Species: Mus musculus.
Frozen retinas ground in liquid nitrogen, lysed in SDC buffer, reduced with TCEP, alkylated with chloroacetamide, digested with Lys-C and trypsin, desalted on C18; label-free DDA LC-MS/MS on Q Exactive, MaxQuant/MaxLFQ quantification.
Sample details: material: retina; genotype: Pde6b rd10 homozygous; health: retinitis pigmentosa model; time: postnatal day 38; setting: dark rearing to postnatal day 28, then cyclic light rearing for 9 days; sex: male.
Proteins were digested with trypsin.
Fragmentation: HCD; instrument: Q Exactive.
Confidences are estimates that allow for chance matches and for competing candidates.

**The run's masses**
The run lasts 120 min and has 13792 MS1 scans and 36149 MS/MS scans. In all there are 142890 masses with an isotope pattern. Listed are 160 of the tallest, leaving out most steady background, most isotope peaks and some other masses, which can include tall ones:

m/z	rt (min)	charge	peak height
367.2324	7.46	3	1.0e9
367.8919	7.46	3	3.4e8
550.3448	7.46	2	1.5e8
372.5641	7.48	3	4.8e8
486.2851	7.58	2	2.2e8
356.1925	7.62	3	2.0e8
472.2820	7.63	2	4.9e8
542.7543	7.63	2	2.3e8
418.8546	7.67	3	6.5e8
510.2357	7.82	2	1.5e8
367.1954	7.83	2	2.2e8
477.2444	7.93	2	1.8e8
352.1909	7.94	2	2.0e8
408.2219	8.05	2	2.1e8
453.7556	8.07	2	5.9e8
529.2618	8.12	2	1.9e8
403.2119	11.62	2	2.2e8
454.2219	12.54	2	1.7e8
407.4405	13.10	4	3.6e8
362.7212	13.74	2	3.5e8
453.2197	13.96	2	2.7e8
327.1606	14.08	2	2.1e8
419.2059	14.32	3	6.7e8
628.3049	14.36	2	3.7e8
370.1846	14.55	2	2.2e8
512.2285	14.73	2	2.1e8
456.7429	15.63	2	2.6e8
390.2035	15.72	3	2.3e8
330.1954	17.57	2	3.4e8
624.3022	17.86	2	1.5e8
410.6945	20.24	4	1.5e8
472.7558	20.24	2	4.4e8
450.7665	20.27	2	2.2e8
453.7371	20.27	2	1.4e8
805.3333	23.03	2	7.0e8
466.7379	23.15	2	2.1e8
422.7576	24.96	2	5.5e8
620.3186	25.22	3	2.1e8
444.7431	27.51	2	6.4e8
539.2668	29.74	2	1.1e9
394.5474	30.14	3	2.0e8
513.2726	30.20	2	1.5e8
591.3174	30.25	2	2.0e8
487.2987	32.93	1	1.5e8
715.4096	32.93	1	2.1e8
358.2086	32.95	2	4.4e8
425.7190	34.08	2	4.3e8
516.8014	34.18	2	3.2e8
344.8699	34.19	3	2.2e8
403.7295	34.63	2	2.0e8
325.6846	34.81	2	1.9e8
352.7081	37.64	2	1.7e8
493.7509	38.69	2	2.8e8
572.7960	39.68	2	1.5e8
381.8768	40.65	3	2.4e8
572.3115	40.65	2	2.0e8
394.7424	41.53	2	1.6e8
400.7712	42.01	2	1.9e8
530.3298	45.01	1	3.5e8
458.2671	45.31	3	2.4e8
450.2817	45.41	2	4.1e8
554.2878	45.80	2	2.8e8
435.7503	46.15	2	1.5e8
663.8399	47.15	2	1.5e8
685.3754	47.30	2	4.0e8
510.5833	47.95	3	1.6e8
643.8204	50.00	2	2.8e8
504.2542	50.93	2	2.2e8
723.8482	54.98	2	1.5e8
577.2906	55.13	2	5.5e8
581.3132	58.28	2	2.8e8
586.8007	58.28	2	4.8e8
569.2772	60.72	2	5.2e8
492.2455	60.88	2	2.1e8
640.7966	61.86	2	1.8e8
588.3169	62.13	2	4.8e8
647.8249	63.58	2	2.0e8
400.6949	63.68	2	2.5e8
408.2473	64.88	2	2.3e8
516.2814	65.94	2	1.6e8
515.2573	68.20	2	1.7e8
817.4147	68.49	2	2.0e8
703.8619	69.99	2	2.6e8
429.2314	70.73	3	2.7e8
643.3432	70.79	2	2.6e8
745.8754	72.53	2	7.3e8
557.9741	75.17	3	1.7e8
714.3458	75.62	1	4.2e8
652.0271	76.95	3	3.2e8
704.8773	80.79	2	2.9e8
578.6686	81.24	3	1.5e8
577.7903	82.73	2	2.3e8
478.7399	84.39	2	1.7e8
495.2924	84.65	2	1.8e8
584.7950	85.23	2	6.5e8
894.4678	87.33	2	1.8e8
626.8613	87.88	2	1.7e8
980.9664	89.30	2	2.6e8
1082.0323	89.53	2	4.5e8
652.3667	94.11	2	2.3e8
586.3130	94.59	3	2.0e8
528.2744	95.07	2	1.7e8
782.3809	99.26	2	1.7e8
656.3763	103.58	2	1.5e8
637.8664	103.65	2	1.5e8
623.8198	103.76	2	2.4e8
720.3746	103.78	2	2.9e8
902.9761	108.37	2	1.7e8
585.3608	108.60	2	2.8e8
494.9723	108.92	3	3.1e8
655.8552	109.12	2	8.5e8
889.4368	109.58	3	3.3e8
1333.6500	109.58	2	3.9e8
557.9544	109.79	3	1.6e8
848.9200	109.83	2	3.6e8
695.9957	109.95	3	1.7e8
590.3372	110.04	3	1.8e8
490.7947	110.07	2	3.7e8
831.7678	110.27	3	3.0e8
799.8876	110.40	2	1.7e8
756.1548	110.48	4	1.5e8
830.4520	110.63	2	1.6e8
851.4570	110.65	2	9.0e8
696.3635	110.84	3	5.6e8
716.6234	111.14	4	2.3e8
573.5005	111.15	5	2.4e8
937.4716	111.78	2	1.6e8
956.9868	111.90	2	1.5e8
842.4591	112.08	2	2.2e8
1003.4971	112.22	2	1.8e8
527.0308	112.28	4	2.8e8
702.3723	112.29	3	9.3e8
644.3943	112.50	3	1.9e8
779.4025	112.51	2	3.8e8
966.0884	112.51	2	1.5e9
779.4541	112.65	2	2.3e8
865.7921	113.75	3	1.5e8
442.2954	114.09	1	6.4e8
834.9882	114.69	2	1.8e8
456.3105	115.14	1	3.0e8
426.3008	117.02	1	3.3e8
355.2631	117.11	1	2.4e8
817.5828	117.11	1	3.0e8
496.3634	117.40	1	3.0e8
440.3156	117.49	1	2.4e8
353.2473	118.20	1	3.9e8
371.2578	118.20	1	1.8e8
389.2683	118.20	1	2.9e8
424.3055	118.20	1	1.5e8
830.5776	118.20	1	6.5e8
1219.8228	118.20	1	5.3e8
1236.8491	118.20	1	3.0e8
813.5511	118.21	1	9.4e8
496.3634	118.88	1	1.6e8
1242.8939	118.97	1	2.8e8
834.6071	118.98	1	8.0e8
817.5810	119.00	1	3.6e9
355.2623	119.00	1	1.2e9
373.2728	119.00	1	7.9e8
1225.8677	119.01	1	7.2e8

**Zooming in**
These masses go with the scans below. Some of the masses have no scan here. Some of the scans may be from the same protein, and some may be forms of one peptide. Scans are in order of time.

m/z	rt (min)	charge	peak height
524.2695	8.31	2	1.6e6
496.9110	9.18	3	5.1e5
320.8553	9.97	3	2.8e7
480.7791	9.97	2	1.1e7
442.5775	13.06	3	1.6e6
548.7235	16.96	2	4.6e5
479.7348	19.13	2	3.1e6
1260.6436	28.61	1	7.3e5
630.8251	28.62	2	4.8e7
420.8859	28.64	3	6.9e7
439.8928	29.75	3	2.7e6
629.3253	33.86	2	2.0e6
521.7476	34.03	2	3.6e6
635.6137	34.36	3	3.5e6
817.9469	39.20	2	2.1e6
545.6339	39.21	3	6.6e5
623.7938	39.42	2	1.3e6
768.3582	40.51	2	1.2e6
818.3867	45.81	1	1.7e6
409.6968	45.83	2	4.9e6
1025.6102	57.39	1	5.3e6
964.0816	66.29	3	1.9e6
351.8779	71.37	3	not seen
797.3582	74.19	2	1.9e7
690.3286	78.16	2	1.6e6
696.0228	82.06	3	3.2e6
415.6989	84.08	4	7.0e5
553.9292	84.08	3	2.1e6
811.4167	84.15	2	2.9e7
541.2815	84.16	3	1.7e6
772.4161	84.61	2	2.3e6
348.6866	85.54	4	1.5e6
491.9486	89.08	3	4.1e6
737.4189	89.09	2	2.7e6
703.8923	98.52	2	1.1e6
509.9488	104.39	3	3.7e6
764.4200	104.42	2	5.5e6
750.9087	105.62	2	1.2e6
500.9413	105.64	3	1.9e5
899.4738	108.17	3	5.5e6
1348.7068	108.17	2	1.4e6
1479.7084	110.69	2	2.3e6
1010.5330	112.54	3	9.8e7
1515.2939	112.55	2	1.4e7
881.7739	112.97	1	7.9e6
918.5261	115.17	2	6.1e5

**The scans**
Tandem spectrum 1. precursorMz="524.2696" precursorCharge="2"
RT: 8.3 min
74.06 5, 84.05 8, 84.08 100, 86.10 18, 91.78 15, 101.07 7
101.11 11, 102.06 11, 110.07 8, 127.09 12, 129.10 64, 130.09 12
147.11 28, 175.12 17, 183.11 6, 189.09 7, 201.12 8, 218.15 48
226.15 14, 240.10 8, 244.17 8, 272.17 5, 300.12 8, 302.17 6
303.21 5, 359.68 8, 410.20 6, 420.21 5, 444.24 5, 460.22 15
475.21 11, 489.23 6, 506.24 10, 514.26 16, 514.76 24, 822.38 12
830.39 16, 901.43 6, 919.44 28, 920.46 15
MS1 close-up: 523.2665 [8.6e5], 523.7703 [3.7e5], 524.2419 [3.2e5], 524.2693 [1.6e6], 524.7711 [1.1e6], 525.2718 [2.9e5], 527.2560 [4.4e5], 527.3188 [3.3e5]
Proposed sequence: KPSDISSDAK
Confidence: very strong
Alternative assignments: none found
Source protein: Papillary Renal Cell carcinoma (Translocation-associated) (Prcc, Q9EQC8)
Ions assigned: imm. K-17 84.08; imm. L/I 86.10; a1 101.11; y1-18 129.10; y1-17 130.09; y1 147.11; y2-17 201.12; y2 218.15; b2 226.15; PSD internal 300.12; b4-18 410.20; y4 420.21; y9^2+ 460.22; y5-18 489.23; y8 822.38; b8 830.39; b9 901.43; y9 919.44

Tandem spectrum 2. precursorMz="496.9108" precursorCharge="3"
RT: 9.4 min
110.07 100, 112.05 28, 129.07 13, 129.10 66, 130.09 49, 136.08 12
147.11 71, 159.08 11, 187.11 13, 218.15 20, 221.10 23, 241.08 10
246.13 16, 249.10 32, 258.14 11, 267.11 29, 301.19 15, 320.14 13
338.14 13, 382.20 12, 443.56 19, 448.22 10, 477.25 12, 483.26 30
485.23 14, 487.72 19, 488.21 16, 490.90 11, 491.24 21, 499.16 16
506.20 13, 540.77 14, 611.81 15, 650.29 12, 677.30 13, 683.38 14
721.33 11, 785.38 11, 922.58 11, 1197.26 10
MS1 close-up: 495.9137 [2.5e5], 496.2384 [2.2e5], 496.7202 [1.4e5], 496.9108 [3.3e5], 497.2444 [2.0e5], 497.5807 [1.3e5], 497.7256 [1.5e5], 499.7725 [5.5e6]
Proposed sequence: EHAADGPQHQSLAK
Confidence: very strong
Alternative assignments: none found
Source protein: A-kinase anchor protein 12 (Akap12, Q9WTQ5)
Ions assigned: imm. H 110.07; y1-18 129.10; y1-17 130.09; y1 147.11; y2 218.15; b2-18 249.10; b2 267.11; b3-18 320.14; b3 338.14; y9^2+ 483.26; precursor-18^3+ 490.90; precursor-17^3+ 491.24; b5-18 506.20; y10^2+ 540.77; y12^2+ 611.81; y6 683.38

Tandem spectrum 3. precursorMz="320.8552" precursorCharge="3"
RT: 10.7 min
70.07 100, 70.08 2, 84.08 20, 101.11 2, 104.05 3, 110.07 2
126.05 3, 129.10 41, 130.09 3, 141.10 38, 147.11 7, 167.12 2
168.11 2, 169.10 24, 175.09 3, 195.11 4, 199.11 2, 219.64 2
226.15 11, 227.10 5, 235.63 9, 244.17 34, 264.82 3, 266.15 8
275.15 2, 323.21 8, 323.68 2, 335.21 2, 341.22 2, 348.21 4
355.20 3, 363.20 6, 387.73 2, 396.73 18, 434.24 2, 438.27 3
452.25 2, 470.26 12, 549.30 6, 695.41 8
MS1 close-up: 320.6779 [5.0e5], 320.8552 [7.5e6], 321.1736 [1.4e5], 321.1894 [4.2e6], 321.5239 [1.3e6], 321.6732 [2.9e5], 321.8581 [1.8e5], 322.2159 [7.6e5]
Proposed sequence: AKPPPEPPK
Confidence: strong
Alternative assignments: APKPPEPPK - very weak
The peaks leave doubt about the order of one residue pair.
Source protein: Coiled-coil domain-containing protein 87 (Ccdc87, Q8CDL9)
Ions assigned (top candidate): imm. P 70.07; imm. K-17 84.08; imm. K 101.11; y1-18 129.10; y1-17 130.09; y1 147.11; PP-28 internal 167.12; PP internal 195.11; PE-28 internal 199.11; y2-18 226.15; PE internal 227.10; y4^2+ 235.63; y2 244.17; y5-18^2+ 275.15; y3-18 323.21; y6-18^2+ 323.68; y3 341.22; y4-18 452.25; y4 470.26; y5-18 549.30

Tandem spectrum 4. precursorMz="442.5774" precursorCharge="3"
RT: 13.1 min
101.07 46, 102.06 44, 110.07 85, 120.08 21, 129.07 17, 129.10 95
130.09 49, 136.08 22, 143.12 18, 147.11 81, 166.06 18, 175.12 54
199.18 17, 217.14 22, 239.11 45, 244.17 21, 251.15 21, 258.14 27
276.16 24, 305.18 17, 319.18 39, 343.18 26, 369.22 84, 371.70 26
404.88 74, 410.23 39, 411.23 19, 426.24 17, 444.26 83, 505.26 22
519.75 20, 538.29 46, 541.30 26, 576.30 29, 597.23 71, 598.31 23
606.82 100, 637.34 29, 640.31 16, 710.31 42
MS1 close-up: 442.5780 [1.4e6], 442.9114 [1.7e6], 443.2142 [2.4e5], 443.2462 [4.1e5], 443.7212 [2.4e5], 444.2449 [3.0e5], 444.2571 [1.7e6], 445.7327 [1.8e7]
Proposed sequence: LHRTELATQEK
Confidence: very strong
Alternative assignments: none found
Source protein: Plectin (Plec, Q9QXS1)
Ions assigned: imm. Q 101.07; imm. E 102.06; imm. H 110.07; y1-18 129.10; y1-17 130.09; y1 147.11; b2 251.15; y2-18 258.14; y2 276.16; b5^2+ 319.18; y10^3+ 404.88; b7^2+ 411.23; y4 505.26; y9^2+ 538.29; y5 576.30; y10-17^2+ 598.31; y10^2+ 606.82; b5 637.34

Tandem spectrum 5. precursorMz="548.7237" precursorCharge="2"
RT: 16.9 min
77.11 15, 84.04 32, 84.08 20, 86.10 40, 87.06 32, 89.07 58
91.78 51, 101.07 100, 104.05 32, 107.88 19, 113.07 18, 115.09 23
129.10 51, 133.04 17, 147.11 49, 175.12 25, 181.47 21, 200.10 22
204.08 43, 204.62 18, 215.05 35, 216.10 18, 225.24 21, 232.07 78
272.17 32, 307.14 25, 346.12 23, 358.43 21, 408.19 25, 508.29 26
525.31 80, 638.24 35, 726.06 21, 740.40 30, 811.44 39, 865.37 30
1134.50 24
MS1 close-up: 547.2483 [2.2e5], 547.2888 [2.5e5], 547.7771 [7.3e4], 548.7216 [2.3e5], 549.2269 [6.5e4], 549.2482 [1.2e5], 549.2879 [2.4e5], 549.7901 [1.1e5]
Proposed sequence: AC[+57.0215]NLDDTC[+57.0215]K
Confidence: very strong
Alternative assignments: none found
Source protein: GDNF family receptor alpha-1 (Gfra1, P97785)
Ions assigned: imm. K-17 84.08; imm. L/I 86.10; imm. N 87.06; y1-18 129.10; imm. C(cam) 133.04; y1 147.11; a2 204.08; b2 232.07; y2 307.14; b3 346.12; y3 408.19; y5 638.24; y7 865.37

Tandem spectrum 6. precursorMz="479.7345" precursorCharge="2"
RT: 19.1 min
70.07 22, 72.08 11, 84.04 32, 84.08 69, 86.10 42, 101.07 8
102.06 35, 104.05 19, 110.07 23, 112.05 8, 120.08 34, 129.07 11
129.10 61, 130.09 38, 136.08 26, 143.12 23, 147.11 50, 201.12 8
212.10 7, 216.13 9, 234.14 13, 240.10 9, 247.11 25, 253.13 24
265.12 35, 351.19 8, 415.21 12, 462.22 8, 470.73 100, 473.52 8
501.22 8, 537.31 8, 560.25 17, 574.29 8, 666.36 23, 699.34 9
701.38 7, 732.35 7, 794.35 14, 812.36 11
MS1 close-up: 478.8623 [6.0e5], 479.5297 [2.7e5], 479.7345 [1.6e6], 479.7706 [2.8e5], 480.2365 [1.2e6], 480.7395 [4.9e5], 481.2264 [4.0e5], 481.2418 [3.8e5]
Proposed sequence: EYERFSK
Confidence: very strong
Alternative assignments: none found
Source protein: Spliceosome RNA helicase Ddx39b (Ddx39b, Q9Z1N5) (or a close relative)
Ions assigned: imm. E-18 84.04; imm. K-17 84.08; a1 102.06; imm. F 120.08; y1-18 129.10; y1-17 130.09; imm. Y 136.08; y1 147.11; y2-18 216.13; y2 234.14; a2 265.12; y6^2+ 415.21; precursor-18^2+ 470.73; y4 537.31; b4-18 560.25; y5 666.36; b6-18 794.35; b6 812.36

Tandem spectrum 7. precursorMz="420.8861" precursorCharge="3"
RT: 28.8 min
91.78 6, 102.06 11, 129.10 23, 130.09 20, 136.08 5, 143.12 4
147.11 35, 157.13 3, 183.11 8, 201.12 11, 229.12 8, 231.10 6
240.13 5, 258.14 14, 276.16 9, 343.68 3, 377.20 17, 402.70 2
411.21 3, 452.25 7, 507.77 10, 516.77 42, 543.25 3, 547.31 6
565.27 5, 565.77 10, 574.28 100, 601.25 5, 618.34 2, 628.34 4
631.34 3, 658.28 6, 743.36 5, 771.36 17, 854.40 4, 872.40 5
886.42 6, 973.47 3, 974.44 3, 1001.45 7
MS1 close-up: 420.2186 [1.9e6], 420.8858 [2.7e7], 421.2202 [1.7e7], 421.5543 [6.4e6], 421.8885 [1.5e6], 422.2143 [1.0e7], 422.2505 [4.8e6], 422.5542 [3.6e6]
Proposed sequence: LDEREAGITEK
Confidence: very strong
Alternative assignments: none found
Source protein: Triosephosphate isomerase (Tpi1, P17751)
Ions assigned: imm. E 102.06; y1-18 129.10; y1-17 130.09; y1 147.11; a2 201.12; b2 229.12; TE internal 231.10; y2-18 258.14; y2 276.16; y3 377.20; y8^2+ 452.25; y9-18^2+ 507.77; y9^2+ 516.77; y5 547.31; y10-18^2+ 565.27; y10-17^2+ 565.77; y10^2+ 574.28; y6 618.34; a7 743.36; b7 771.36

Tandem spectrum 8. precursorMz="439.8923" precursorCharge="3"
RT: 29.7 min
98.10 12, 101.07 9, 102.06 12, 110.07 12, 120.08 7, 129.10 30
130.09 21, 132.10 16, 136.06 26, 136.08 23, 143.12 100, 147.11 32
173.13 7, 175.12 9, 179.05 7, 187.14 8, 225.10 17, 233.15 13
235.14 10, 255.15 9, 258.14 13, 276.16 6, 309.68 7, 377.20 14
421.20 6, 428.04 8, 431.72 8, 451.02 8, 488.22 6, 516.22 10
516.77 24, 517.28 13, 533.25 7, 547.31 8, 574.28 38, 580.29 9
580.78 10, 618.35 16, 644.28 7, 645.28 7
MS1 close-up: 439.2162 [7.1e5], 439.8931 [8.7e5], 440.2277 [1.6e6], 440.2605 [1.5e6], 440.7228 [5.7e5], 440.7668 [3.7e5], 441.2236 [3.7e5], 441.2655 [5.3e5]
Against scan 7, this peptide measures about 57.02 Da heavier. The peaks in common include scan 7's y1, y2, y3, y5, y6, y9^2+ and y10^2+.
Proposed sequence: [+57.0215]-LDEREAGITEK
Confidence: strong
Alternative assignments: none found
Source protein: Triosephosphate isomerase (Tpi1, P17751)
Ions assigned: imm. E 102.06; y1-18 129.10; y1-17 130.09; a1 143.12; y1 147.11; a2 258.14; y2 276.16; y6^2+ 309.68; y3 377.20; y9^2+ 516.77; y5 547.31; y10^2+ 574.28; y6 618.35

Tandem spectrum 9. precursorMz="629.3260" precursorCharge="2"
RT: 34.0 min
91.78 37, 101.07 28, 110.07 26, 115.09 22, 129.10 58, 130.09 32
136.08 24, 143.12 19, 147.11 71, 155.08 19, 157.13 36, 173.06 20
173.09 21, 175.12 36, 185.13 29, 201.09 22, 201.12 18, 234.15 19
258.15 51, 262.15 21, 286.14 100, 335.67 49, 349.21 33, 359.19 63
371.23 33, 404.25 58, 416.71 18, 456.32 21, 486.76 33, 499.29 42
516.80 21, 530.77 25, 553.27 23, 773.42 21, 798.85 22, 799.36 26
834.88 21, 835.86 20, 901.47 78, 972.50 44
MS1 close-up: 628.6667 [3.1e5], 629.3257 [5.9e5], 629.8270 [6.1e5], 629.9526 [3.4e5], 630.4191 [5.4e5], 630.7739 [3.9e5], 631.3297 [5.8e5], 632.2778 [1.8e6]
Proposed sequence: DGLAGASSHITTK
Confidence: very strong
Alternative assignments: none found
Source protein: GDNF family receptor alpha-1 (Gfra1, P97785)
Ions assigned: imm. H 110.07; y1-18 129.10; y1-17 130.09; y1 147.11; b2 173.06; a3 258.15; b3 286.14; y3 349.21; y10^2+ 486.76; y7 773.42; y9 901.47; y10 972.50

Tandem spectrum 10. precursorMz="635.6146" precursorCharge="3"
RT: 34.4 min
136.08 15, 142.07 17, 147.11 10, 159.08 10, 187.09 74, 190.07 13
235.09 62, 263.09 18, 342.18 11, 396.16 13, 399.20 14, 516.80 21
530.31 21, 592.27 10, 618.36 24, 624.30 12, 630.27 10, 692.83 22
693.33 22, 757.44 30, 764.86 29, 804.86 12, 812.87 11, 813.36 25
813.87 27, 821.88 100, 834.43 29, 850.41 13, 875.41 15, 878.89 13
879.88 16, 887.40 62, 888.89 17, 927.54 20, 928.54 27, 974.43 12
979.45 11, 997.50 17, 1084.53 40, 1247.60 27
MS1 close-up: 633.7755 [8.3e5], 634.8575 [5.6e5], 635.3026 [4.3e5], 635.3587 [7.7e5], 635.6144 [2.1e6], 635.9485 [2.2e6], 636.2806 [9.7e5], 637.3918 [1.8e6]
Proposed sequence: MMNGSHYSYSESRVEK
Confidence: very strong
Alternative assignments: none found
Source protein: Parkinson disease protein 7 homolog (Park7, Q99LX0)
Ions assigned: imm. Y 136.08; y1 147.11; a2 235.09; b2 263.09; NGSH internal 396.16; y5 618.36; y10^2+ 624.30; y11^2+ 692.83; y11^2+ isotope 693.33; y13^2+ 764.86; y14-18^2+ 812.87; y14-17^2+ 813.36; y14-17^2+ isotope 813.87; y14^2+ 821.88; y7 834.43; y15-17^2+ 878.89; b15^2+ 879.88; y15^2+ 887.40; y8 997.50; y9 1084.53; y10 1247.60

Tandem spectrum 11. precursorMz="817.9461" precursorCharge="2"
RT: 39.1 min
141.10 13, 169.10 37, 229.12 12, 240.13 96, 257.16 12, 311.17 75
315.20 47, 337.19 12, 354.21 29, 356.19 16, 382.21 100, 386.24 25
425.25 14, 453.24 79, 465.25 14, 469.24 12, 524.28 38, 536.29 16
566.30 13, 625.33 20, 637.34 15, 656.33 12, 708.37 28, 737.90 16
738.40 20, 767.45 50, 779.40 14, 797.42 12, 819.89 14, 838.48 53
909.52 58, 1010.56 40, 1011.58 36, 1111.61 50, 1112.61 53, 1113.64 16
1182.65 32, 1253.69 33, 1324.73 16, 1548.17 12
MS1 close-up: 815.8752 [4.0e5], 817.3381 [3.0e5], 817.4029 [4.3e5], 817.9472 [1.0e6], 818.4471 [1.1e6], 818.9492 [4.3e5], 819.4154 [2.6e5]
Proposed sequence: AAPAAAATTAAPAAAAAPAK
Confidence: very strong
Alternative assignments: none found
Source protein: Large ribosomal subunit protein uL10 (Rplp0, P14869)
Ions assigned: AP-28 internal 141.10; AP internal 169.10; b3 240.13; b4 311.17; y3 315.20; a5 354.21; b5 382.21; y4 386.24; a6 425.25; b6 453.24; b7 524.28; b8 625.33; b9-18 708.37; y18-18^2+ 737.90; y18-17^2+ 738.40; y9 767.45; b10-18 779.40; b10 797.42; y10 838.48; y11 909.52; y12 1010.56; y13 1111.61; y14 1182.65; y15 1253.69

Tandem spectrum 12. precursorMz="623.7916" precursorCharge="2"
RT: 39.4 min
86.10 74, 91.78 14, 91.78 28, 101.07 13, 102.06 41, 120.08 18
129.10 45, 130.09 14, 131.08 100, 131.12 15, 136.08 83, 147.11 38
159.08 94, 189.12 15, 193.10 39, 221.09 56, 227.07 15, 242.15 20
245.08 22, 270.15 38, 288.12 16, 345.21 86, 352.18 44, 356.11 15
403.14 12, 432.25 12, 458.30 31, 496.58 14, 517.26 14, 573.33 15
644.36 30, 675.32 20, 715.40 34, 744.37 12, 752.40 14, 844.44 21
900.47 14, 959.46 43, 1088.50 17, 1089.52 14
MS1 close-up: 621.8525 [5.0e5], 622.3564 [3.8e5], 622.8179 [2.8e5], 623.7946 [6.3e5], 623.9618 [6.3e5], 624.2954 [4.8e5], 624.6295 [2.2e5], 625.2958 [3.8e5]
Proposed sequence: SAEDEAADLPTK
Confidence: very strong
Alternative assignments: none found
Source protein: PEST proteolytic signal-containing nuclear protein (Pcnp, Q6P8I4)
Ions assigned: imm. L/I 86.10; imm. E 102.06; y1-18 129.10; y1-17 130.09; a2 131.08; y1 147.11; b2 159.08; ED-18 internal 227.07; ED internal 245.08; b3 288.12; y3 345.21; b4 403.14; y4 458.30; y5 573.33; y6 644.36; y7 715.40; y8 844.44; y9 959.46; y10 1088.50

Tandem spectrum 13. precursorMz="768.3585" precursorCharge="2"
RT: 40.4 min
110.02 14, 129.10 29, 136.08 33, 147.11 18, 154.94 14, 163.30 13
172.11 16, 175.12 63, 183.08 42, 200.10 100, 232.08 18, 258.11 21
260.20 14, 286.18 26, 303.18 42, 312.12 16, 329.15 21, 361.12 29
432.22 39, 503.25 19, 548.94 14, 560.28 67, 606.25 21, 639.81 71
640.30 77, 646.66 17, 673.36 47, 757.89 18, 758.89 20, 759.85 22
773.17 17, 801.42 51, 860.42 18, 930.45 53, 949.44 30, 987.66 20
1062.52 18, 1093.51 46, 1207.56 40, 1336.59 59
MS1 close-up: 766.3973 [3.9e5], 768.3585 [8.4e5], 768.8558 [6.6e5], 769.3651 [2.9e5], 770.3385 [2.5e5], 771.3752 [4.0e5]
Proposed sequence: AQENYEQLQEQR
Confidence: very strong
Alternative assignments: none found
Source protein: Coiled-coil domain-containing protein 177 (Ccdc177, Q3UHB8)
Ions assigned: imm. Y 136.08; a2 172.11; y1 175.12; b2-17 183.08; b2 200.10; QE internal 258.11; y2 303.18; b3-17 312.12; b3 329.15; y3 432.22; y4 560.28; b5 606.25; y5 673.36; precursor-17^2+ 759.85; y6 801.42; y7 930.45; y8 1093.51; y9 1207.56; y10 1336.59

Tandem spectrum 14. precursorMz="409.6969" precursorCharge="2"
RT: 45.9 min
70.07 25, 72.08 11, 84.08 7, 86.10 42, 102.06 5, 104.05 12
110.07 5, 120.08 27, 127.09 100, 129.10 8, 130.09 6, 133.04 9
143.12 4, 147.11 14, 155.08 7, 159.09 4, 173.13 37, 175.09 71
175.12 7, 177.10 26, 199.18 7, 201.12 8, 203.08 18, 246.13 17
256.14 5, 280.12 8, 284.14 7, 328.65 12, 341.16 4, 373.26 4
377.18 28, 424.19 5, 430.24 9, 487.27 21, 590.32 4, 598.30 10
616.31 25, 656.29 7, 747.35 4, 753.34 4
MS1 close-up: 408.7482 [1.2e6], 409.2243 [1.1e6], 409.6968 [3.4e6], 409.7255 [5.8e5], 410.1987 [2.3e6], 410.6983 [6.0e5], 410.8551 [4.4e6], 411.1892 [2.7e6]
Proposed sequence: AMEGPWK
Confidence: very strong
Alternative assignments: none found
Source protein: Odorant-binding protein 1a (Obp1a, Q9D3H2)
Ions assigned: imm. P 70.07; imm. K-17 84.08; imm. E 102.06; imm. M 104.05; y1-18 129.10; y1-17 130.09; y1 147.11; imm. W 159.09; a2 175.09; b2 203.08; GPW internal 341.16; y3 430.24; y4 487.27; y5-18 598.30; y5 616.31; y6 747.35

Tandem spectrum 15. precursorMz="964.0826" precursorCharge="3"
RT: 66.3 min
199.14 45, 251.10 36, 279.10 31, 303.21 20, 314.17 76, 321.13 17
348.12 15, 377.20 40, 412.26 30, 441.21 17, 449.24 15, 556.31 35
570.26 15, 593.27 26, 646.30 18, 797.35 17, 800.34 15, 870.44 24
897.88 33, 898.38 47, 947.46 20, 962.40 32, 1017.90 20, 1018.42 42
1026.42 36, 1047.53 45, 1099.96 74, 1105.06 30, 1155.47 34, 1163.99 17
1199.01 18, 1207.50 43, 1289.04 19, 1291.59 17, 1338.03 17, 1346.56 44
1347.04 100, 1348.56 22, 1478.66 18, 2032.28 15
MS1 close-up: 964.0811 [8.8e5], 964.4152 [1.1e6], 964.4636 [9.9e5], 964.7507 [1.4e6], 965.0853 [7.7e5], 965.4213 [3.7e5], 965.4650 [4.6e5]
Proposed sequence: VVDYSQFQESDDADEDYGRDSGPPAK
Confidence: strong
Alternative assignments: none found
Source protein: Nuclear ubiquitous casein and cyclin-dependent kinase substrate 1 (Nucks1, Q80XU3)
Ions assigned: b2 199.14; YS internal 251.10; DY internal 279.10; b3 314.17; y4 412.26; y6 556.31; y12^2+ 646.30; y17^2+ 897.88; y17^2+ isotope 898.38; y18^2+ 962.40; y19-17^2+ 1017.90; y19^2+ 1026.42; y10 1047.53; y20^2+ 1099.96; y21-17^2+ 1155.47; y21^2+ 1163.99; y22-17^2+ 1199.01; y22^2+ 1207.50; y23^2+ 1289.04; y12 1291.59; y24-17^2+ 1338.03; y24^2+ 1346.56

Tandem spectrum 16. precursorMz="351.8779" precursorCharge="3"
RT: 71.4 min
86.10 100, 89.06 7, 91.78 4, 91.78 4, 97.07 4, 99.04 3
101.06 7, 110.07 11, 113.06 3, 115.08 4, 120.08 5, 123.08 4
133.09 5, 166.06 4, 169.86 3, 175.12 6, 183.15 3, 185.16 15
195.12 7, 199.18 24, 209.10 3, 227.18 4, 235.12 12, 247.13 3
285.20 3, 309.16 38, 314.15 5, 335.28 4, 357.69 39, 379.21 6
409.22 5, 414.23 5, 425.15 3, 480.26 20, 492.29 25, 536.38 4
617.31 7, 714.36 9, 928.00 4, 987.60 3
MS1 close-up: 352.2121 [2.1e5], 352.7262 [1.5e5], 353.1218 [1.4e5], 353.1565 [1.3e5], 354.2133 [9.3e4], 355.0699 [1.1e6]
Proposed sequence: LLLPHAFSR
Confidence: very strong
Alternative assignments: none found
Source protein: Papillary Renal Cell carcinoma (Translocation-associated) (Prcc, Q9EQC8)
Ions assigned: imm. L/I 86.10; imm. H 110.07; imm. F 120.08; y1 175.12; a2 199.18; HA internal 209.10; b2 227.18; PH internal 235.12; y5^2+ 309.16; y6^2+ 357.69; y3 409.22; y7^2+ 414.23; y4 480.26; y5 617.31; y6 714.36

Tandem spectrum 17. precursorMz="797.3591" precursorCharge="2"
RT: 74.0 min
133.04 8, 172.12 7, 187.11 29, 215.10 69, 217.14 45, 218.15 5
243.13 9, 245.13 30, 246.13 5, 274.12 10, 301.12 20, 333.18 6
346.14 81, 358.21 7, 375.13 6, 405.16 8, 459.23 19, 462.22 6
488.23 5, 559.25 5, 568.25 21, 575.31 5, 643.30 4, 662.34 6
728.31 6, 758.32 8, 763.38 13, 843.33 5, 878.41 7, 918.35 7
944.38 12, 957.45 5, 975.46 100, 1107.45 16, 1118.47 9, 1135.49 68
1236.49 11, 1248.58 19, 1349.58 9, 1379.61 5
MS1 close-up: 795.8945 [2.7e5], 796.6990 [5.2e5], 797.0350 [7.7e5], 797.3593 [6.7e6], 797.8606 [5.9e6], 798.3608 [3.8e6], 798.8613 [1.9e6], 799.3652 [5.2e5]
Proposed sequence: DVMIC[+57.0215]PDTSLEDAK
Confidence: very strong
Alternative assignments: none found
Source protein: Parkinson disease protein 7 homolog (Park7, Q99LX0)
Ions assigned: imm. C(cam) 133.04; a2 187.11; b2 215.10; MI-28 internal 217.14; y2 218.15; LE internal 243.13; MI internal 245.13; IC[+57.0215] internal 274.12; y3 333.18; b3 346.14; MIC[+57.0215] internal 405.16; b4 459.23; y4 462.22; y9^2+ 488.23; y10-18^2+ 559.25; y10^2+ 568.25; y5 575.31; PDTSLE internal 643.30; y6 662.34; y7 763.38; y8 878.41; y9-18 957.45; y9 975.46; y10-17 1118.47; y10 1135.49; y11 1248.58; y12 1379.61

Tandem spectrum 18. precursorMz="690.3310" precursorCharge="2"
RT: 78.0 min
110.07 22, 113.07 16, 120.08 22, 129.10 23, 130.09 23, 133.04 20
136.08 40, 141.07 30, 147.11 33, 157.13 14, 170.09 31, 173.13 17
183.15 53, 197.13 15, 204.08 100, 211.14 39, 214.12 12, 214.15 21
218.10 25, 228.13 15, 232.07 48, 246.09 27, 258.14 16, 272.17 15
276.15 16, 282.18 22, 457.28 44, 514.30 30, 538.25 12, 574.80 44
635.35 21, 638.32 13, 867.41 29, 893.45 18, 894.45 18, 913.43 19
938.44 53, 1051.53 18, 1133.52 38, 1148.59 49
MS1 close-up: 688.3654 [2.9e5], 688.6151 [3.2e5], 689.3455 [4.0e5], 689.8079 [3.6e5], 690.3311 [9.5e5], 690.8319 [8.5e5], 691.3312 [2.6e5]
Proposed sequence: C[+57.0215]APLATEVFDEK
Confidence: very strong
Alternative assignments: none found
Source protein: A-kinase anchor protein 12 (Akap12, Q9WTQ5)
Ions assigned: imm. F 120.08; y1-18 129.10; y1-17 130.09; a1 133.04; y1 147.11; PL-28 internal 183.15; a2 204.08; PL internal 211.14; b2 232.07; y2-18 258.14; y2 276.15; APL internal 282.18; y4 538.25; y10^2+ 574.80; y7 867.41; y8 938.44; y9 1051.53; y10 1148.59

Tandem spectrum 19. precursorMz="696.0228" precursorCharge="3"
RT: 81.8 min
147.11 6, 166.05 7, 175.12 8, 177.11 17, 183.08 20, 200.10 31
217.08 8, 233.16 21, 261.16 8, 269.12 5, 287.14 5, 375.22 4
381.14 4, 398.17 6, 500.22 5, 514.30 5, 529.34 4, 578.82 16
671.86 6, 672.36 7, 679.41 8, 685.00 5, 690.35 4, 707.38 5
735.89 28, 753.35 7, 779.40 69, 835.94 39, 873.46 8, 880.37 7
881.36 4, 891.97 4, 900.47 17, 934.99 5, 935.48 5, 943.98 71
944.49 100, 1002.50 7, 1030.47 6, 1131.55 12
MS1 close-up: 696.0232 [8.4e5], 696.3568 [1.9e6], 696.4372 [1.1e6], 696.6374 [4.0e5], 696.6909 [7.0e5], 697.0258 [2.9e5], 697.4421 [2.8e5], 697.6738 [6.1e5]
Proposed sequence: AQSELSGAADEAARAEIQIR
Confidence: very strong
Alternative assignments: none found
Source protein: ATP synthase F(1) complex subunit delta, mitochondrial (Atp5f1d, Q9D3D9)
Ions assigned: y1 175.12; b2-17 183.08; b2 200.10; SE internal 217.08; b3-18 269.12; b3 287.14; b4-18 398.17; y9^2+ 514.30; y4 529.34; y10^2+ 578.82; y12^2+ 671.86; y12^2+ isotope 672.36; precursor-17^3+ 690.35; y13^2+ 707.38; y14^2+ 735.89; y15^2+ 779.40; y16^2+ 835.94; y17^2+ 900.47; y18-17^2+ 935.48; y18^2+ 943.98; y18^2+ isotope 944.49

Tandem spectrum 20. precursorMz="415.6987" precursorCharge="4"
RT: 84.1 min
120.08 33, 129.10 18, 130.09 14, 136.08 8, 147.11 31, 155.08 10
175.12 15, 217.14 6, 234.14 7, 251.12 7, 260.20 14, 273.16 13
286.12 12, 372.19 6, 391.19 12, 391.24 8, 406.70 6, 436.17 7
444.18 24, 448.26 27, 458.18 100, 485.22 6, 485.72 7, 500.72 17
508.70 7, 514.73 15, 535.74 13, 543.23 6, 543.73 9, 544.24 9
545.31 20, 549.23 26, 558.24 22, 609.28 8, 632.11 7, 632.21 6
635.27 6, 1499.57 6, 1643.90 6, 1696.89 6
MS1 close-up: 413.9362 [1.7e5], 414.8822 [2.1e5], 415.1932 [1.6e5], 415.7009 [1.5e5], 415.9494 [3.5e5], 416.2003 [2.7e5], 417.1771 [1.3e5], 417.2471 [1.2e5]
Proposed sequence: VTNGAFTGEISPGMIK plus a calcium ion in place of two protons (+37.947 Da), site not determined
Confidence: strong
Alternative assignments: none found
Source protein: Triosephosphate isomerase (Tpi1, P17751)
Ions assigned: imm. F 120.08; y1-18 129.10; y1-17 130.09; y1 147.11; y2 260.20; y5^2+ 273.16; PGM internal 286.12; b4 372.19; y3 391.24; y4 448.26; y9^2+ 485.22; y9^2+ isotope 485.72; y10^2+ 535.74; y5 545.31; y11^2+ 609.28

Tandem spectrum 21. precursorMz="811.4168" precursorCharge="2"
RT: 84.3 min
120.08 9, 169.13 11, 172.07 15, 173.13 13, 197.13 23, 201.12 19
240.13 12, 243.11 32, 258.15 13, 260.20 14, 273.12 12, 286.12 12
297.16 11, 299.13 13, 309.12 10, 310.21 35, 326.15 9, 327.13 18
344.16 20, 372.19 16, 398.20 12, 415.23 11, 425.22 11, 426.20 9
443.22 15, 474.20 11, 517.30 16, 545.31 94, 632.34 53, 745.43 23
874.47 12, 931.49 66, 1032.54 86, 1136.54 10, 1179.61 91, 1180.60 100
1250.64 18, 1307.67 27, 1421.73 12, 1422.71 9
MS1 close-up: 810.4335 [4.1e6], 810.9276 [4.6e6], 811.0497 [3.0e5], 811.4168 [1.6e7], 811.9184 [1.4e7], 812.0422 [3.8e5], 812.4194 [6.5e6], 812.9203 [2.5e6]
Relative to scan 20, the neutral mass is about 37.95 Da lighter. The peaks in common include that scan's b4, y2 and y5.
Proposed sequence: VTNGAFTGEISPGMIK
Confidence: very strong
Alternative assignments: none found
Source protein: Triosephosphate isomerase (Tpi1, P17751)
Ions assigned: imm. F 120.08; NG internal 172.07; a2 173.13; b2 201.12; NGA internal 243.11; y2 260.20; TNG internal 273.12; PGM internal 286.12; b3-18 297.16; TNGA internal 344.16; b4 372.19; a5 415.23; b5-18 425.22; b5-17 426.20; b5 443.22; y5 545.31; y6 632.34; y7 745.43; y8 874.47; y9 931.49; y10 1032.54; y11 1179.61; y11 isotope 1180.60; y12 1250.64; y13 1307.67

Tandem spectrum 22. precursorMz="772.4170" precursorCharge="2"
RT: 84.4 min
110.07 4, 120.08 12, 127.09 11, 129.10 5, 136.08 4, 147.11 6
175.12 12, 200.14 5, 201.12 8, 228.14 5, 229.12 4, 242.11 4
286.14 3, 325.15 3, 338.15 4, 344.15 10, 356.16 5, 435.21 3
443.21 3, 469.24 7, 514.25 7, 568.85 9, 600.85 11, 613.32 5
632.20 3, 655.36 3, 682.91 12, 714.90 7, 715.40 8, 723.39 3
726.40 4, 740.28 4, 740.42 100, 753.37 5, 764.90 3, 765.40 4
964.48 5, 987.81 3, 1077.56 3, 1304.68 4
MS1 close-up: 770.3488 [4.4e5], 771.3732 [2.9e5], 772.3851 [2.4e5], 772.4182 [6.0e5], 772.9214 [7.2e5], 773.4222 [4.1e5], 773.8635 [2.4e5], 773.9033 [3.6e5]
Proposed sequence: DLDVAVLVGSM[+15.9949]PRR
Confidence: very strong
Alternative assignments: none found
Source protein: Malate dehydrogenase, cytoplasmic (Mdh1, P14152)
Ions assigned: y1 175.12; a2 201.12; b2 229.12; DVA internal 286.14; b3 344.15; b4 443.21; b5 514.25; y11-64^2+ 568.85; y11^2+ 600.85; b6 613.32; y13-64^2+ 682.91; y13^2+ 714.90; y13^2+ isotope 715.40; b7 726.40; precursor-64^2+ 740.42

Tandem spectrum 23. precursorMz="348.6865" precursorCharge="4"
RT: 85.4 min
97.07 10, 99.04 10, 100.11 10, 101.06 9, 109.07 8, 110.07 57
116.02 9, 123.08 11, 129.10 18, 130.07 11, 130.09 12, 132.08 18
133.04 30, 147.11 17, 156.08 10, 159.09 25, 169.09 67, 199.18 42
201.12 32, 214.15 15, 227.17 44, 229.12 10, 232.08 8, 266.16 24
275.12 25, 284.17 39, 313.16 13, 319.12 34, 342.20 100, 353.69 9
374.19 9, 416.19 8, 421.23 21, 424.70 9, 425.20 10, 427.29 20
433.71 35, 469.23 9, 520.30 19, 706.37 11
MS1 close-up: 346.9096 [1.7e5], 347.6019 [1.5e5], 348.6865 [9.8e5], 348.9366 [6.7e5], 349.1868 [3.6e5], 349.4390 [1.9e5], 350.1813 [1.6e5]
Proposed sequence: ILDIAC[+57.0215]WVHHK
Confidence: very strong
Alternative assignments: none found
Source protein: Cathepsin D (Ctsd, P18242)
Ions assigned: imm. H 110.07; y1-18 129.10; y1-17 130.09; imm. C(cam) 133.04; y1 147.11; imm. W 159.09; a2 199.18; LD-28 internal 201.12; b2 227.17; LD internal 229.12; AC[+57.0215] internal 232.08; y2-18 266.16; HH internal 275.12; y2 284.17; b3 342.20; y5^2+ 353.69; VHH internal 374.19; y3 421.23; y6-17^2+ 425.20; y6^2+ 433.71; y7^2+ 469.23; y4 520.30; y5 706.37

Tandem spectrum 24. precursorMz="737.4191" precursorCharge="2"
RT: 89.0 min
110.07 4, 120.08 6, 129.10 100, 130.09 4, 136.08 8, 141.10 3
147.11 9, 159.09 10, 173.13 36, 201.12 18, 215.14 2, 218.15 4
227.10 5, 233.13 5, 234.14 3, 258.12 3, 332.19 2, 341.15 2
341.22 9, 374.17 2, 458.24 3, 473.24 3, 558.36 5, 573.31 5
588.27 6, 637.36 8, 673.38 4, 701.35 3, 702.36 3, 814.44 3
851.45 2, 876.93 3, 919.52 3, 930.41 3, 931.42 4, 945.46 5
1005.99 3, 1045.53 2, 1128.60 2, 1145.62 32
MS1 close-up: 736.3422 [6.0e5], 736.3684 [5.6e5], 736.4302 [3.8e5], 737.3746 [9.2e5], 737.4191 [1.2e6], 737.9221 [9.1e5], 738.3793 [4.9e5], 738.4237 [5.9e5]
Proposed sequence: SLKPEFVDIINAK
Confidence: very strong
Alternative assignments: none found
Source protein: Triosephosphate isomerase (Tpi1, P17751)
Ions assigned: imm. F 120.08; y1-18 129.10; y1-17 130.09; y1 147.11; a2 173.13; b2 201.12; y2 218.15; PE internal 227.10; y3 332.19; IIN internal 341.22; PEF internal 374.17; PEFV internal 473.24; y5 558.36; y10^2+ 573.31; PEFVD internal 588.27; y11^2+ 637.36; y6 673.38; PEFVDI internal 701.35; y8 919.52; y10-17 1128.60; y10 1145.62

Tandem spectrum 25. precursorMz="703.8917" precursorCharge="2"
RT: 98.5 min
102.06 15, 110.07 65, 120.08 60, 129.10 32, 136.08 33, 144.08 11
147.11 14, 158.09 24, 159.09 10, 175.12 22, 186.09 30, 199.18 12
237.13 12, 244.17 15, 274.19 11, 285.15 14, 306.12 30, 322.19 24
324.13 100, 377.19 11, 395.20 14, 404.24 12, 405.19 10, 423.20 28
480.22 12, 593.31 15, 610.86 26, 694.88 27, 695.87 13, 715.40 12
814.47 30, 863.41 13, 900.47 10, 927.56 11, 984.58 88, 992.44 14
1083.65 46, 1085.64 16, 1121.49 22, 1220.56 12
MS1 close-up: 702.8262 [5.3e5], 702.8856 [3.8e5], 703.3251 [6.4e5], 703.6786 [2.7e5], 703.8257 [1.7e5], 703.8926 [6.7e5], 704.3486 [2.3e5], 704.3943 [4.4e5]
Proposed sequence: EGHVGLVQELLGR
Confidence: very strong
Alternative assignments: none found
Source protein: Ankyrin-2 (Ank2, Q8C8R3)
Ions assigned: a1 102.06; imm. H 110.07; y1-17 158.09; y1 175.12; HV internal 237.13; b3-18 306.12; b3 324.13; a4 395.20; b4-18 405.19; b4 423.20; b5 480.22; b6 593.31; y11^2+ 610.86; precursor-18^2+ 694.88; y6 715.40; y7 814.47; y8 927.56; y9 984.58; y10 1083.65

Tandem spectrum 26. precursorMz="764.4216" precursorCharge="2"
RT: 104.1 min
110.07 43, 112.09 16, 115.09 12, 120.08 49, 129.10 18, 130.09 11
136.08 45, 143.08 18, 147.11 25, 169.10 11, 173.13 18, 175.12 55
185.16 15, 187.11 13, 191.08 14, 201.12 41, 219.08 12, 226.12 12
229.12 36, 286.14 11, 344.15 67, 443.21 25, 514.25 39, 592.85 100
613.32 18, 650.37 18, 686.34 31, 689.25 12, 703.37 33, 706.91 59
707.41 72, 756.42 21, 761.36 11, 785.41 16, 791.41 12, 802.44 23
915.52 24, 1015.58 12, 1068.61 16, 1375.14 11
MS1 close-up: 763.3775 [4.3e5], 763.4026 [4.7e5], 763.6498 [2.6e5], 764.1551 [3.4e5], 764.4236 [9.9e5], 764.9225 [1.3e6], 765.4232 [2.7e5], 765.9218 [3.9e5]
Against scan 22, the neutral mass is about 15.99 Da lighter. Shared peaks include that scan's b2, b3, b4, b5, b6 and y1. Moved by the same mass, divided by the ion's charge: that scan's y11^2+ to 592.85, y13^2+ to 706.91.
Proposed sequence: DLDVAVLVGSMPRR
Confidence: very strong
Alternative assignments: none found
Source protein: Malate dehydrogenase, cytoplasmic (Mdh1, P14152)
Ions assigned: imm. R-17 112.09; y1 175.12; SM-28 internal 191.08; a2 201.12; SM internal 219.08; b2 229.12; DVA internal 286.14; b3 344.15; b4 443.21; b5 514.25; y11^2+ 592.85; b6 613.32; y12^2+ 650.37; y6-17 686.34; y6 703.37; y13^2+ 706.91; y13^2+ isotope 707.41; y7-17 785.41; y7 802.44; y8 915.52; y10-17 1068.61

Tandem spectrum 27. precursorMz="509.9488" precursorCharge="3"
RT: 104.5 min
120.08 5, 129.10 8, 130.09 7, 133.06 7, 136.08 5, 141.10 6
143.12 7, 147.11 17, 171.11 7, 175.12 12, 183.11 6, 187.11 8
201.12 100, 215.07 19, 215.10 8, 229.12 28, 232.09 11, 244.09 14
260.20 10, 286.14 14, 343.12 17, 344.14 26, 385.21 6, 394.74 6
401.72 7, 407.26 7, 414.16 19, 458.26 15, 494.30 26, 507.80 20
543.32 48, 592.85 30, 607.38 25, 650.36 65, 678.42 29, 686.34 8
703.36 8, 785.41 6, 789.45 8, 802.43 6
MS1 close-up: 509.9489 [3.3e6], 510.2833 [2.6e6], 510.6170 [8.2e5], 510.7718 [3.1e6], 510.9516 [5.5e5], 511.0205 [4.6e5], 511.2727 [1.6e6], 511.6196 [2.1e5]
The same neutral mass as scan 26, in a different charge state and at about the same time. The peaks in common include that scan's b2, b3, y1, y6, y7, y11^2+ and y12^2+.
Proposed sequence: DLDVAVLVGSMPRR
Confidence: very strong
Alternative assignments: none found
Source protein: Malate dehydrogenase, cytoplasmic (Mdh1, P14152)
Ions assigned: VA-28 internal 143.12; VA internal 171.11; y1 175.12; DV-28 internal 187.11; a2 201.12; DV internal 215.10; b2 229.12; DVA internal 286.14; b3 344.14; DVAV internal 385.21; y7^2+ 401.72; y8^2+ 458.26; y9^2+ 507.80; y10^2+ 543.32; y11^2+ 592.85; y12^2+ 650.36; y6-17 686.34; y6 703.36; y7-17 785.41; y7 802.43

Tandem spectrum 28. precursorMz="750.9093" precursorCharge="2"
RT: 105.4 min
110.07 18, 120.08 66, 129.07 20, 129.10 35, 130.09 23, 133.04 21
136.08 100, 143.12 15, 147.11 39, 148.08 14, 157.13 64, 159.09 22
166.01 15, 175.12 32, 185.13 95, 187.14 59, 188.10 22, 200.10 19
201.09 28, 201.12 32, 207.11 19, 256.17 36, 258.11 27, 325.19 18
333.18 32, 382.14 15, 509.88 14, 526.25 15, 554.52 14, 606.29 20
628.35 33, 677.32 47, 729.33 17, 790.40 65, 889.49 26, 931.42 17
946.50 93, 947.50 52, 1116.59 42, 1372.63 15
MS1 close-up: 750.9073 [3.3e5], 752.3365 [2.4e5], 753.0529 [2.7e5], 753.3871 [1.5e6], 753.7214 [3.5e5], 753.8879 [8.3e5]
Proposed sequence: ALAEGLGVIAC[+57.0215]IGEK
Confidence: very strong
Alternative assignments: none found
Source protein: Triosephosphate isomerase (Tpi1, P17751)
Ions assigned: y1-18 129.10; y1-17 130.09; imm. C(cam) 133.04; y1 147.11; a2 157.13; b2 185.13; AE internal 201.09; b3 256.17; AEG internal 258.11; y3 333.18; y5 606.29; y6 677.32; y7 790.40; y8 889.49; y9 946.50; y11 1116.59

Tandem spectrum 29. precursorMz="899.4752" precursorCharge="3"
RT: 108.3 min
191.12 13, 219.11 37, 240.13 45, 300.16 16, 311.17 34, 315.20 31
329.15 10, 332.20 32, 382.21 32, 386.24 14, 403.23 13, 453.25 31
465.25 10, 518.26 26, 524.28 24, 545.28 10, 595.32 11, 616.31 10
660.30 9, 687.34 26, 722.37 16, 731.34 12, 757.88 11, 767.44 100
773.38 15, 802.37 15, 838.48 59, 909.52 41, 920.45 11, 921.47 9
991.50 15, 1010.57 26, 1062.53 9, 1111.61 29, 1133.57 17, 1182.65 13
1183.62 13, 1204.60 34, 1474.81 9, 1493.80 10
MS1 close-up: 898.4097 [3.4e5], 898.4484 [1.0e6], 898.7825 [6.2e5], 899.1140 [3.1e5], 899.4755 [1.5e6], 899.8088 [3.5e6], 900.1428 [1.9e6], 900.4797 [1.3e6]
Compared with scan 11, the neutral mass is about 1061.53 Da heavier. Recurring here: scan 11's y3, y4, y9, y10, y11, y12, y13 and y14.
Proposed sequence: AFLADPSAFAAAAPAAAATTAAPAAAAAPAK
Confidence: very strong
Alternative assignments: none found
Source protein: Large ribosomal subunit protein uL10 (Rplp0, P14869)
Ions assigned: a2 191.12; b2 219.11; AAP internal 240.13; LAD internal 300.16; AAAP internal 311.17; y3 315.20; b3 332.20; PAAAA internal 382.21; y4 386.24; b4 403.23; PAAAAA internal 453.25; b5 518.26; PSAFAA internal 545.28; y9 767.44; b8 773.38; y10 838.48; y11 909.52; b9 920.45; b10 991.50; y12 1010.57; b11 1062.53; y13 1111.61; b12 1133.57; y14 1182.65; b13 1204.60; y18-18 1474.81

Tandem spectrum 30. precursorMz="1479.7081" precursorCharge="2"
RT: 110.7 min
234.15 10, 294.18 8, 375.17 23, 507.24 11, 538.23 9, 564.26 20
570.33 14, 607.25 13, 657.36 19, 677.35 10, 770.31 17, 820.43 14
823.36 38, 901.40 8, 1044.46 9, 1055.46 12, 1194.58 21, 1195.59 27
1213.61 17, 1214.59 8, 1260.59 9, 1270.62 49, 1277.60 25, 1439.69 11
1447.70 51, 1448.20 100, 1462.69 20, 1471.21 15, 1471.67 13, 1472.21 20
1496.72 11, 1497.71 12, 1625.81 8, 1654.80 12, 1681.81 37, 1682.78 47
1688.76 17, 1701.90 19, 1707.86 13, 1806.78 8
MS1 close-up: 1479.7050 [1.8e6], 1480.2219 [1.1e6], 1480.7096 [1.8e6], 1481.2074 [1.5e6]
Proposed sequence: NIFSFYLNRDPEGQPGGELM[+15.9949]LGGTDSK
Confidence: strong
Alternative assignments: none found
Source protein: Cathepsin D (Ctsd, P18242)
Ions assigned: y2 234.15; y5 507.24; y6 564.26; y7 677.35; y13-64 1213.61; y13-17 1260.59; b10 1270.62; y13 1277.60; precursor-64^2+ 1447.70; precursor-64^2+ isotope 1448.20; y15 1462.69; precursor-17^2+ 1471.21; b12 1496.72; b12 isotope 1497.71; b14 1681.81; y17 1688.76

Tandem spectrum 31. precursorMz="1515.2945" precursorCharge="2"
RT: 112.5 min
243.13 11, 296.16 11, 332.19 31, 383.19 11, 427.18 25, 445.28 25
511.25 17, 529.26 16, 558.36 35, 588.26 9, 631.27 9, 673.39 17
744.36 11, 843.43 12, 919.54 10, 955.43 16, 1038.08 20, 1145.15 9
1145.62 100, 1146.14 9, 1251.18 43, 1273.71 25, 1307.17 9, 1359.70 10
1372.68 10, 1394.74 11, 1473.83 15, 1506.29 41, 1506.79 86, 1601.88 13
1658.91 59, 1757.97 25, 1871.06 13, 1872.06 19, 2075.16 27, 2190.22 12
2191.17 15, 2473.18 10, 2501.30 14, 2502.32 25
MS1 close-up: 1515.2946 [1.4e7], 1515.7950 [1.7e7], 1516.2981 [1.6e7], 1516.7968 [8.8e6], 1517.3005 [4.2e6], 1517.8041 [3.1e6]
Compared with scan 24, this peptide measures about 1555.75 Da heavier. Recurring here: scan 24's y3, y5, y6, y8 and y10.
Proposed sequence: ELASQPDVDGFLVGGASLKPEFVDIINAK
Confidence: very strong
Alternative assignments: none found
Source protein: Triosephosphate isomerase (Tpi1, P17751)
Ions assigned: b2 243.13; b3-18 296.16; y3 332.19; b4-18 383.19; PDVD internal 427.18; y4 445.28; b5-18 511.25; b5 529.26; y5 558.36; PEFVD internal 588.26; PDVDGF internal 631.27; y6 673.39; y8 919.54; b9 955.43; y20^2+ 1038.08; y22^2+ 1145.15; y10 1145.62; y24^2+ 1251.18; y11 1273.71; y13 1473.83; precursor-18^2+ 1506.29; precursor-17^2+ 1506.79; y15 1601.88; y16 1658.91; y17 1757.97; y18 1871.06; y18 isotope 1872.06; y20 2075.16; y21 2190.22; y24 2501.30; y24 isotope 2502.32

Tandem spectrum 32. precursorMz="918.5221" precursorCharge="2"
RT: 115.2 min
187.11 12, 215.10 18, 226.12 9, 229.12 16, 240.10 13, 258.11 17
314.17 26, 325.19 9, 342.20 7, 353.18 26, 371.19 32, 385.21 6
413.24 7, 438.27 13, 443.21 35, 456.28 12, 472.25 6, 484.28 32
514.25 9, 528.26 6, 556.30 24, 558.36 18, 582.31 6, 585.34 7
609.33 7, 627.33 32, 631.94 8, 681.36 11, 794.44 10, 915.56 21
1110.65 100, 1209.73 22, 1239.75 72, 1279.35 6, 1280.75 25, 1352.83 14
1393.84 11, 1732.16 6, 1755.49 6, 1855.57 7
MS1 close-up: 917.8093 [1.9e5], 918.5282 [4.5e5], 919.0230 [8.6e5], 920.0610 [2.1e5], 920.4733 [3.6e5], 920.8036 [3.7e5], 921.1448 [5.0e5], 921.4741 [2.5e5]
Proposed sequence: DVVEIAVPENLVGAILGK
Confidence: strong
Alternative assignments: none found
Source protein: RNA-binding protein Nova-1 (Nova1, Q9JKN6)
Ions assigned: a2 187.11; b2 215.10; VE internal 229.12; b3 314.17; VEI internal 342.20; VEIA internal 413.24; b4 443.21; b5 556.30; y6 558.36; b6-18 609.33; b6 627.33; y11 1110.65; y12 1209.73; y13 1280.75; y14 1393.84
Probably co-isolated: EQLIIPQVPLFNILAK (2+, m/z 918.55): b2 258.11; b3 371.19; b4 484.28; y8 915.56; y11 1239.75; y12 1352.83

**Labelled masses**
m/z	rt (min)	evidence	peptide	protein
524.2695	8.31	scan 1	KPSDISSDAK	Prcc
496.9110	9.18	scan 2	EHAADGPQHQSLAK	Akap12
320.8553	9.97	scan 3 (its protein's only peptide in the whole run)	AKPPPEPPK	Ccdc87 (rests on one peptide)
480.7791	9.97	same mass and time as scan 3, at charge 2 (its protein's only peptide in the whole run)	AKPPPEPPK	Ccdc87 (rests on one peptide)
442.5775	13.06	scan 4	LHRTELATQEK	Plec
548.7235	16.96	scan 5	AC[+57.0215]NLDDTC[+57.0215]K	Gfra1
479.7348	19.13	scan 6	EYERFSK	Ddx39b (or a close relative)
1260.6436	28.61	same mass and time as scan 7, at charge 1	LDEREAGITEK	Tpi1
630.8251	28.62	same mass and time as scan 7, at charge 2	LDEREAGITEK	Tpi1
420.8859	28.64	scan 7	LDEREAGITEK	Tpi1
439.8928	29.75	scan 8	[+57.0215]-LDEREAGITEK	Tpi1
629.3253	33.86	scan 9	DGLAGASSHITTK	Gfra1
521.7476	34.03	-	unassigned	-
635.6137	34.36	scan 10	MMNGSHYSYSESRVEK	Park7
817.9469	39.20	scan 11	AAPAAAATTAAPAAAAAPAK	Rplp0
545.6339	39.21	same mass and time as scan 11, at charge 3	AAPAAAATTAAPAAAAAPAK	Rplp0
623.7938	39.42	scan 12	SAEDEAADLPTK	Pcnp
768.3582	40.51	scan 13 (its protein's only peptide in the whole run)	AQENYEQLQEQR	Ccdc177 (rests on one peptide)
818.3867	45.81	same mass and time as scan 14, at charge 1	AMEGPWK	Obp1a
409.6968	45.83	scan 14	AMEGPWK	Obp1a
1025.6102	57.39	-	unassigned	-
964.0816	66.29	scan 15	VVDYSQFQESDDADEDYGRDSGPPAK	Nucks1
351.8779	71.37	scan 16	LLLPHAFSR	Prcc
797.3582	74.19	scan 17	DVMIC[+57.0215]PDTSLEDAK	Park7
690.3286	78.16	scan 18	C[+57.0215]APLATEVFDEK	Akap12
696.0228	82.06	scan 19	AQSELSGAADEAARAEIQIR	Atp5f1d
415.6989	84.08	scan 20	VTNGAFTGEISPGMIK and a calcium ion in place of two protons (+37.947 Da), position not fixed by the fragments	Tpi1
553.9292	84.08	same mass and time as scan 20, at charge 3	VTNGAFTGEISPGMIK plus a calcium ion in place of two protons (+37.947 Da), site not determined	Tpi1
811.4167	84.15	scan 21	VTNGAFTGEISPGMIK	Tpi1
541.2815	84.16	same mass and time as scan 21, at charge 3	VTNGAFTGEISPGMIK	Tpi1
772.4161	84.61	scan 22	DLDVAVLVGSM[+15.9949]PRR	Mdh1
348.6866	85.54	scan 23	ILDIAC[+57.0215]WVHHK	Ctsd
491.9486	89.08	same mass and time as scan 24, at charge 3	SLKPEFVDIINAK	Tpi1
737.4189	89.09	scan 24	SLKPEFVDIINAK	Tpi1
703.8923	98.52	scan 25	EGHVGLVQELLGR	Ank2
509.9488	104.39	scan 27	DLDVAVLVGSMPRR	Mdh1
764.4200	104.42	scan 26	DLDVAVLVGSMPRR	Mdh1
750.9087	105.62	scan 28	ALAEGLGVIAC[+57.0215]IGEK	Tpi1
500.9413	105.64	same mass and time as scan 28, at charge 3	ALAEGLGVIAC[+57.0215]IGEK	Tpi1
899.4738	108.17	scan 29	AFLADPSAFAAAAPAAAATTAAPAAAAAPAK	Rplp0
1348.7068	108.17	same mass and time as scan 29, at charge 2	AFLADPSAFAAAAPAAAATTAAPAAAAAPAK	Rplp0
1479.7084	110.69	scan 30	NIFSFYLNRDPEGQPGGELM[+15.9949]LGGTDSK	Ctsd
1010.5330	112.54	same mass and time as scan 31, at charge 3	ELASQPDVDGFLVGGASLKPEFVDIINAK	Tpi1
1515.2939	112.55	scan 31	ELASQPDVDGFLVGGASLKPEFVDIINAK	Tpi1
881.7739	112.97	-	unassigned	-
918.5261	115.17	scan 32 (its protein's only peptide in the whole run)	DVVEIAVPENLVGAILGK	Nova1 (rests on one peptide)

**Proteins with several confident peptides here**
- Scans 1 and 16: 2 peptides of Papillary Renal Cell carcinoma (Translocation-associated) (Prcc, Q9EQC8). These scans cover residues 198-216 of its 491 residues.
- Scans 2 and 18: 2 peptides of A-kinase anchor protein 12 (Akap12, Q9WTQ5). These scans cover residues 374-385 and 1619-1632 of its 1684 residues.
- Scans 5 and 9: 2 peptides of GDNF family receptor alpha-1 (Gfra1, P97785). These scans cover residues 160-168 and 423-435 of its 468 residues.
- Scans 7, 8, 20, 21, 24, 28 and 31: 5 peptides of Triosephosphate isomerase (Tpi1, P17751). These scans cover residues 70-85, 117-142 and 220-248 of its 249 residues.
- Scans 10 and 17: 2 peptides of Parkinson disease protein 7 homolog (Park7, Q99LX0). These scans cover residues 49-62 and 133-148 of its 189 residues.
- Scans 11 and 29: 2 peptides of Large ribosomal subunit protein uL10 (Rplp0, P14869). These scans cover residues 267-297 of its 317 residues.
- Scans 23 and 30: 2 peptides of Cathepsin D (Ctsd, P18242). These scans cover residues 112-122 and 225-251 of its 410 residues.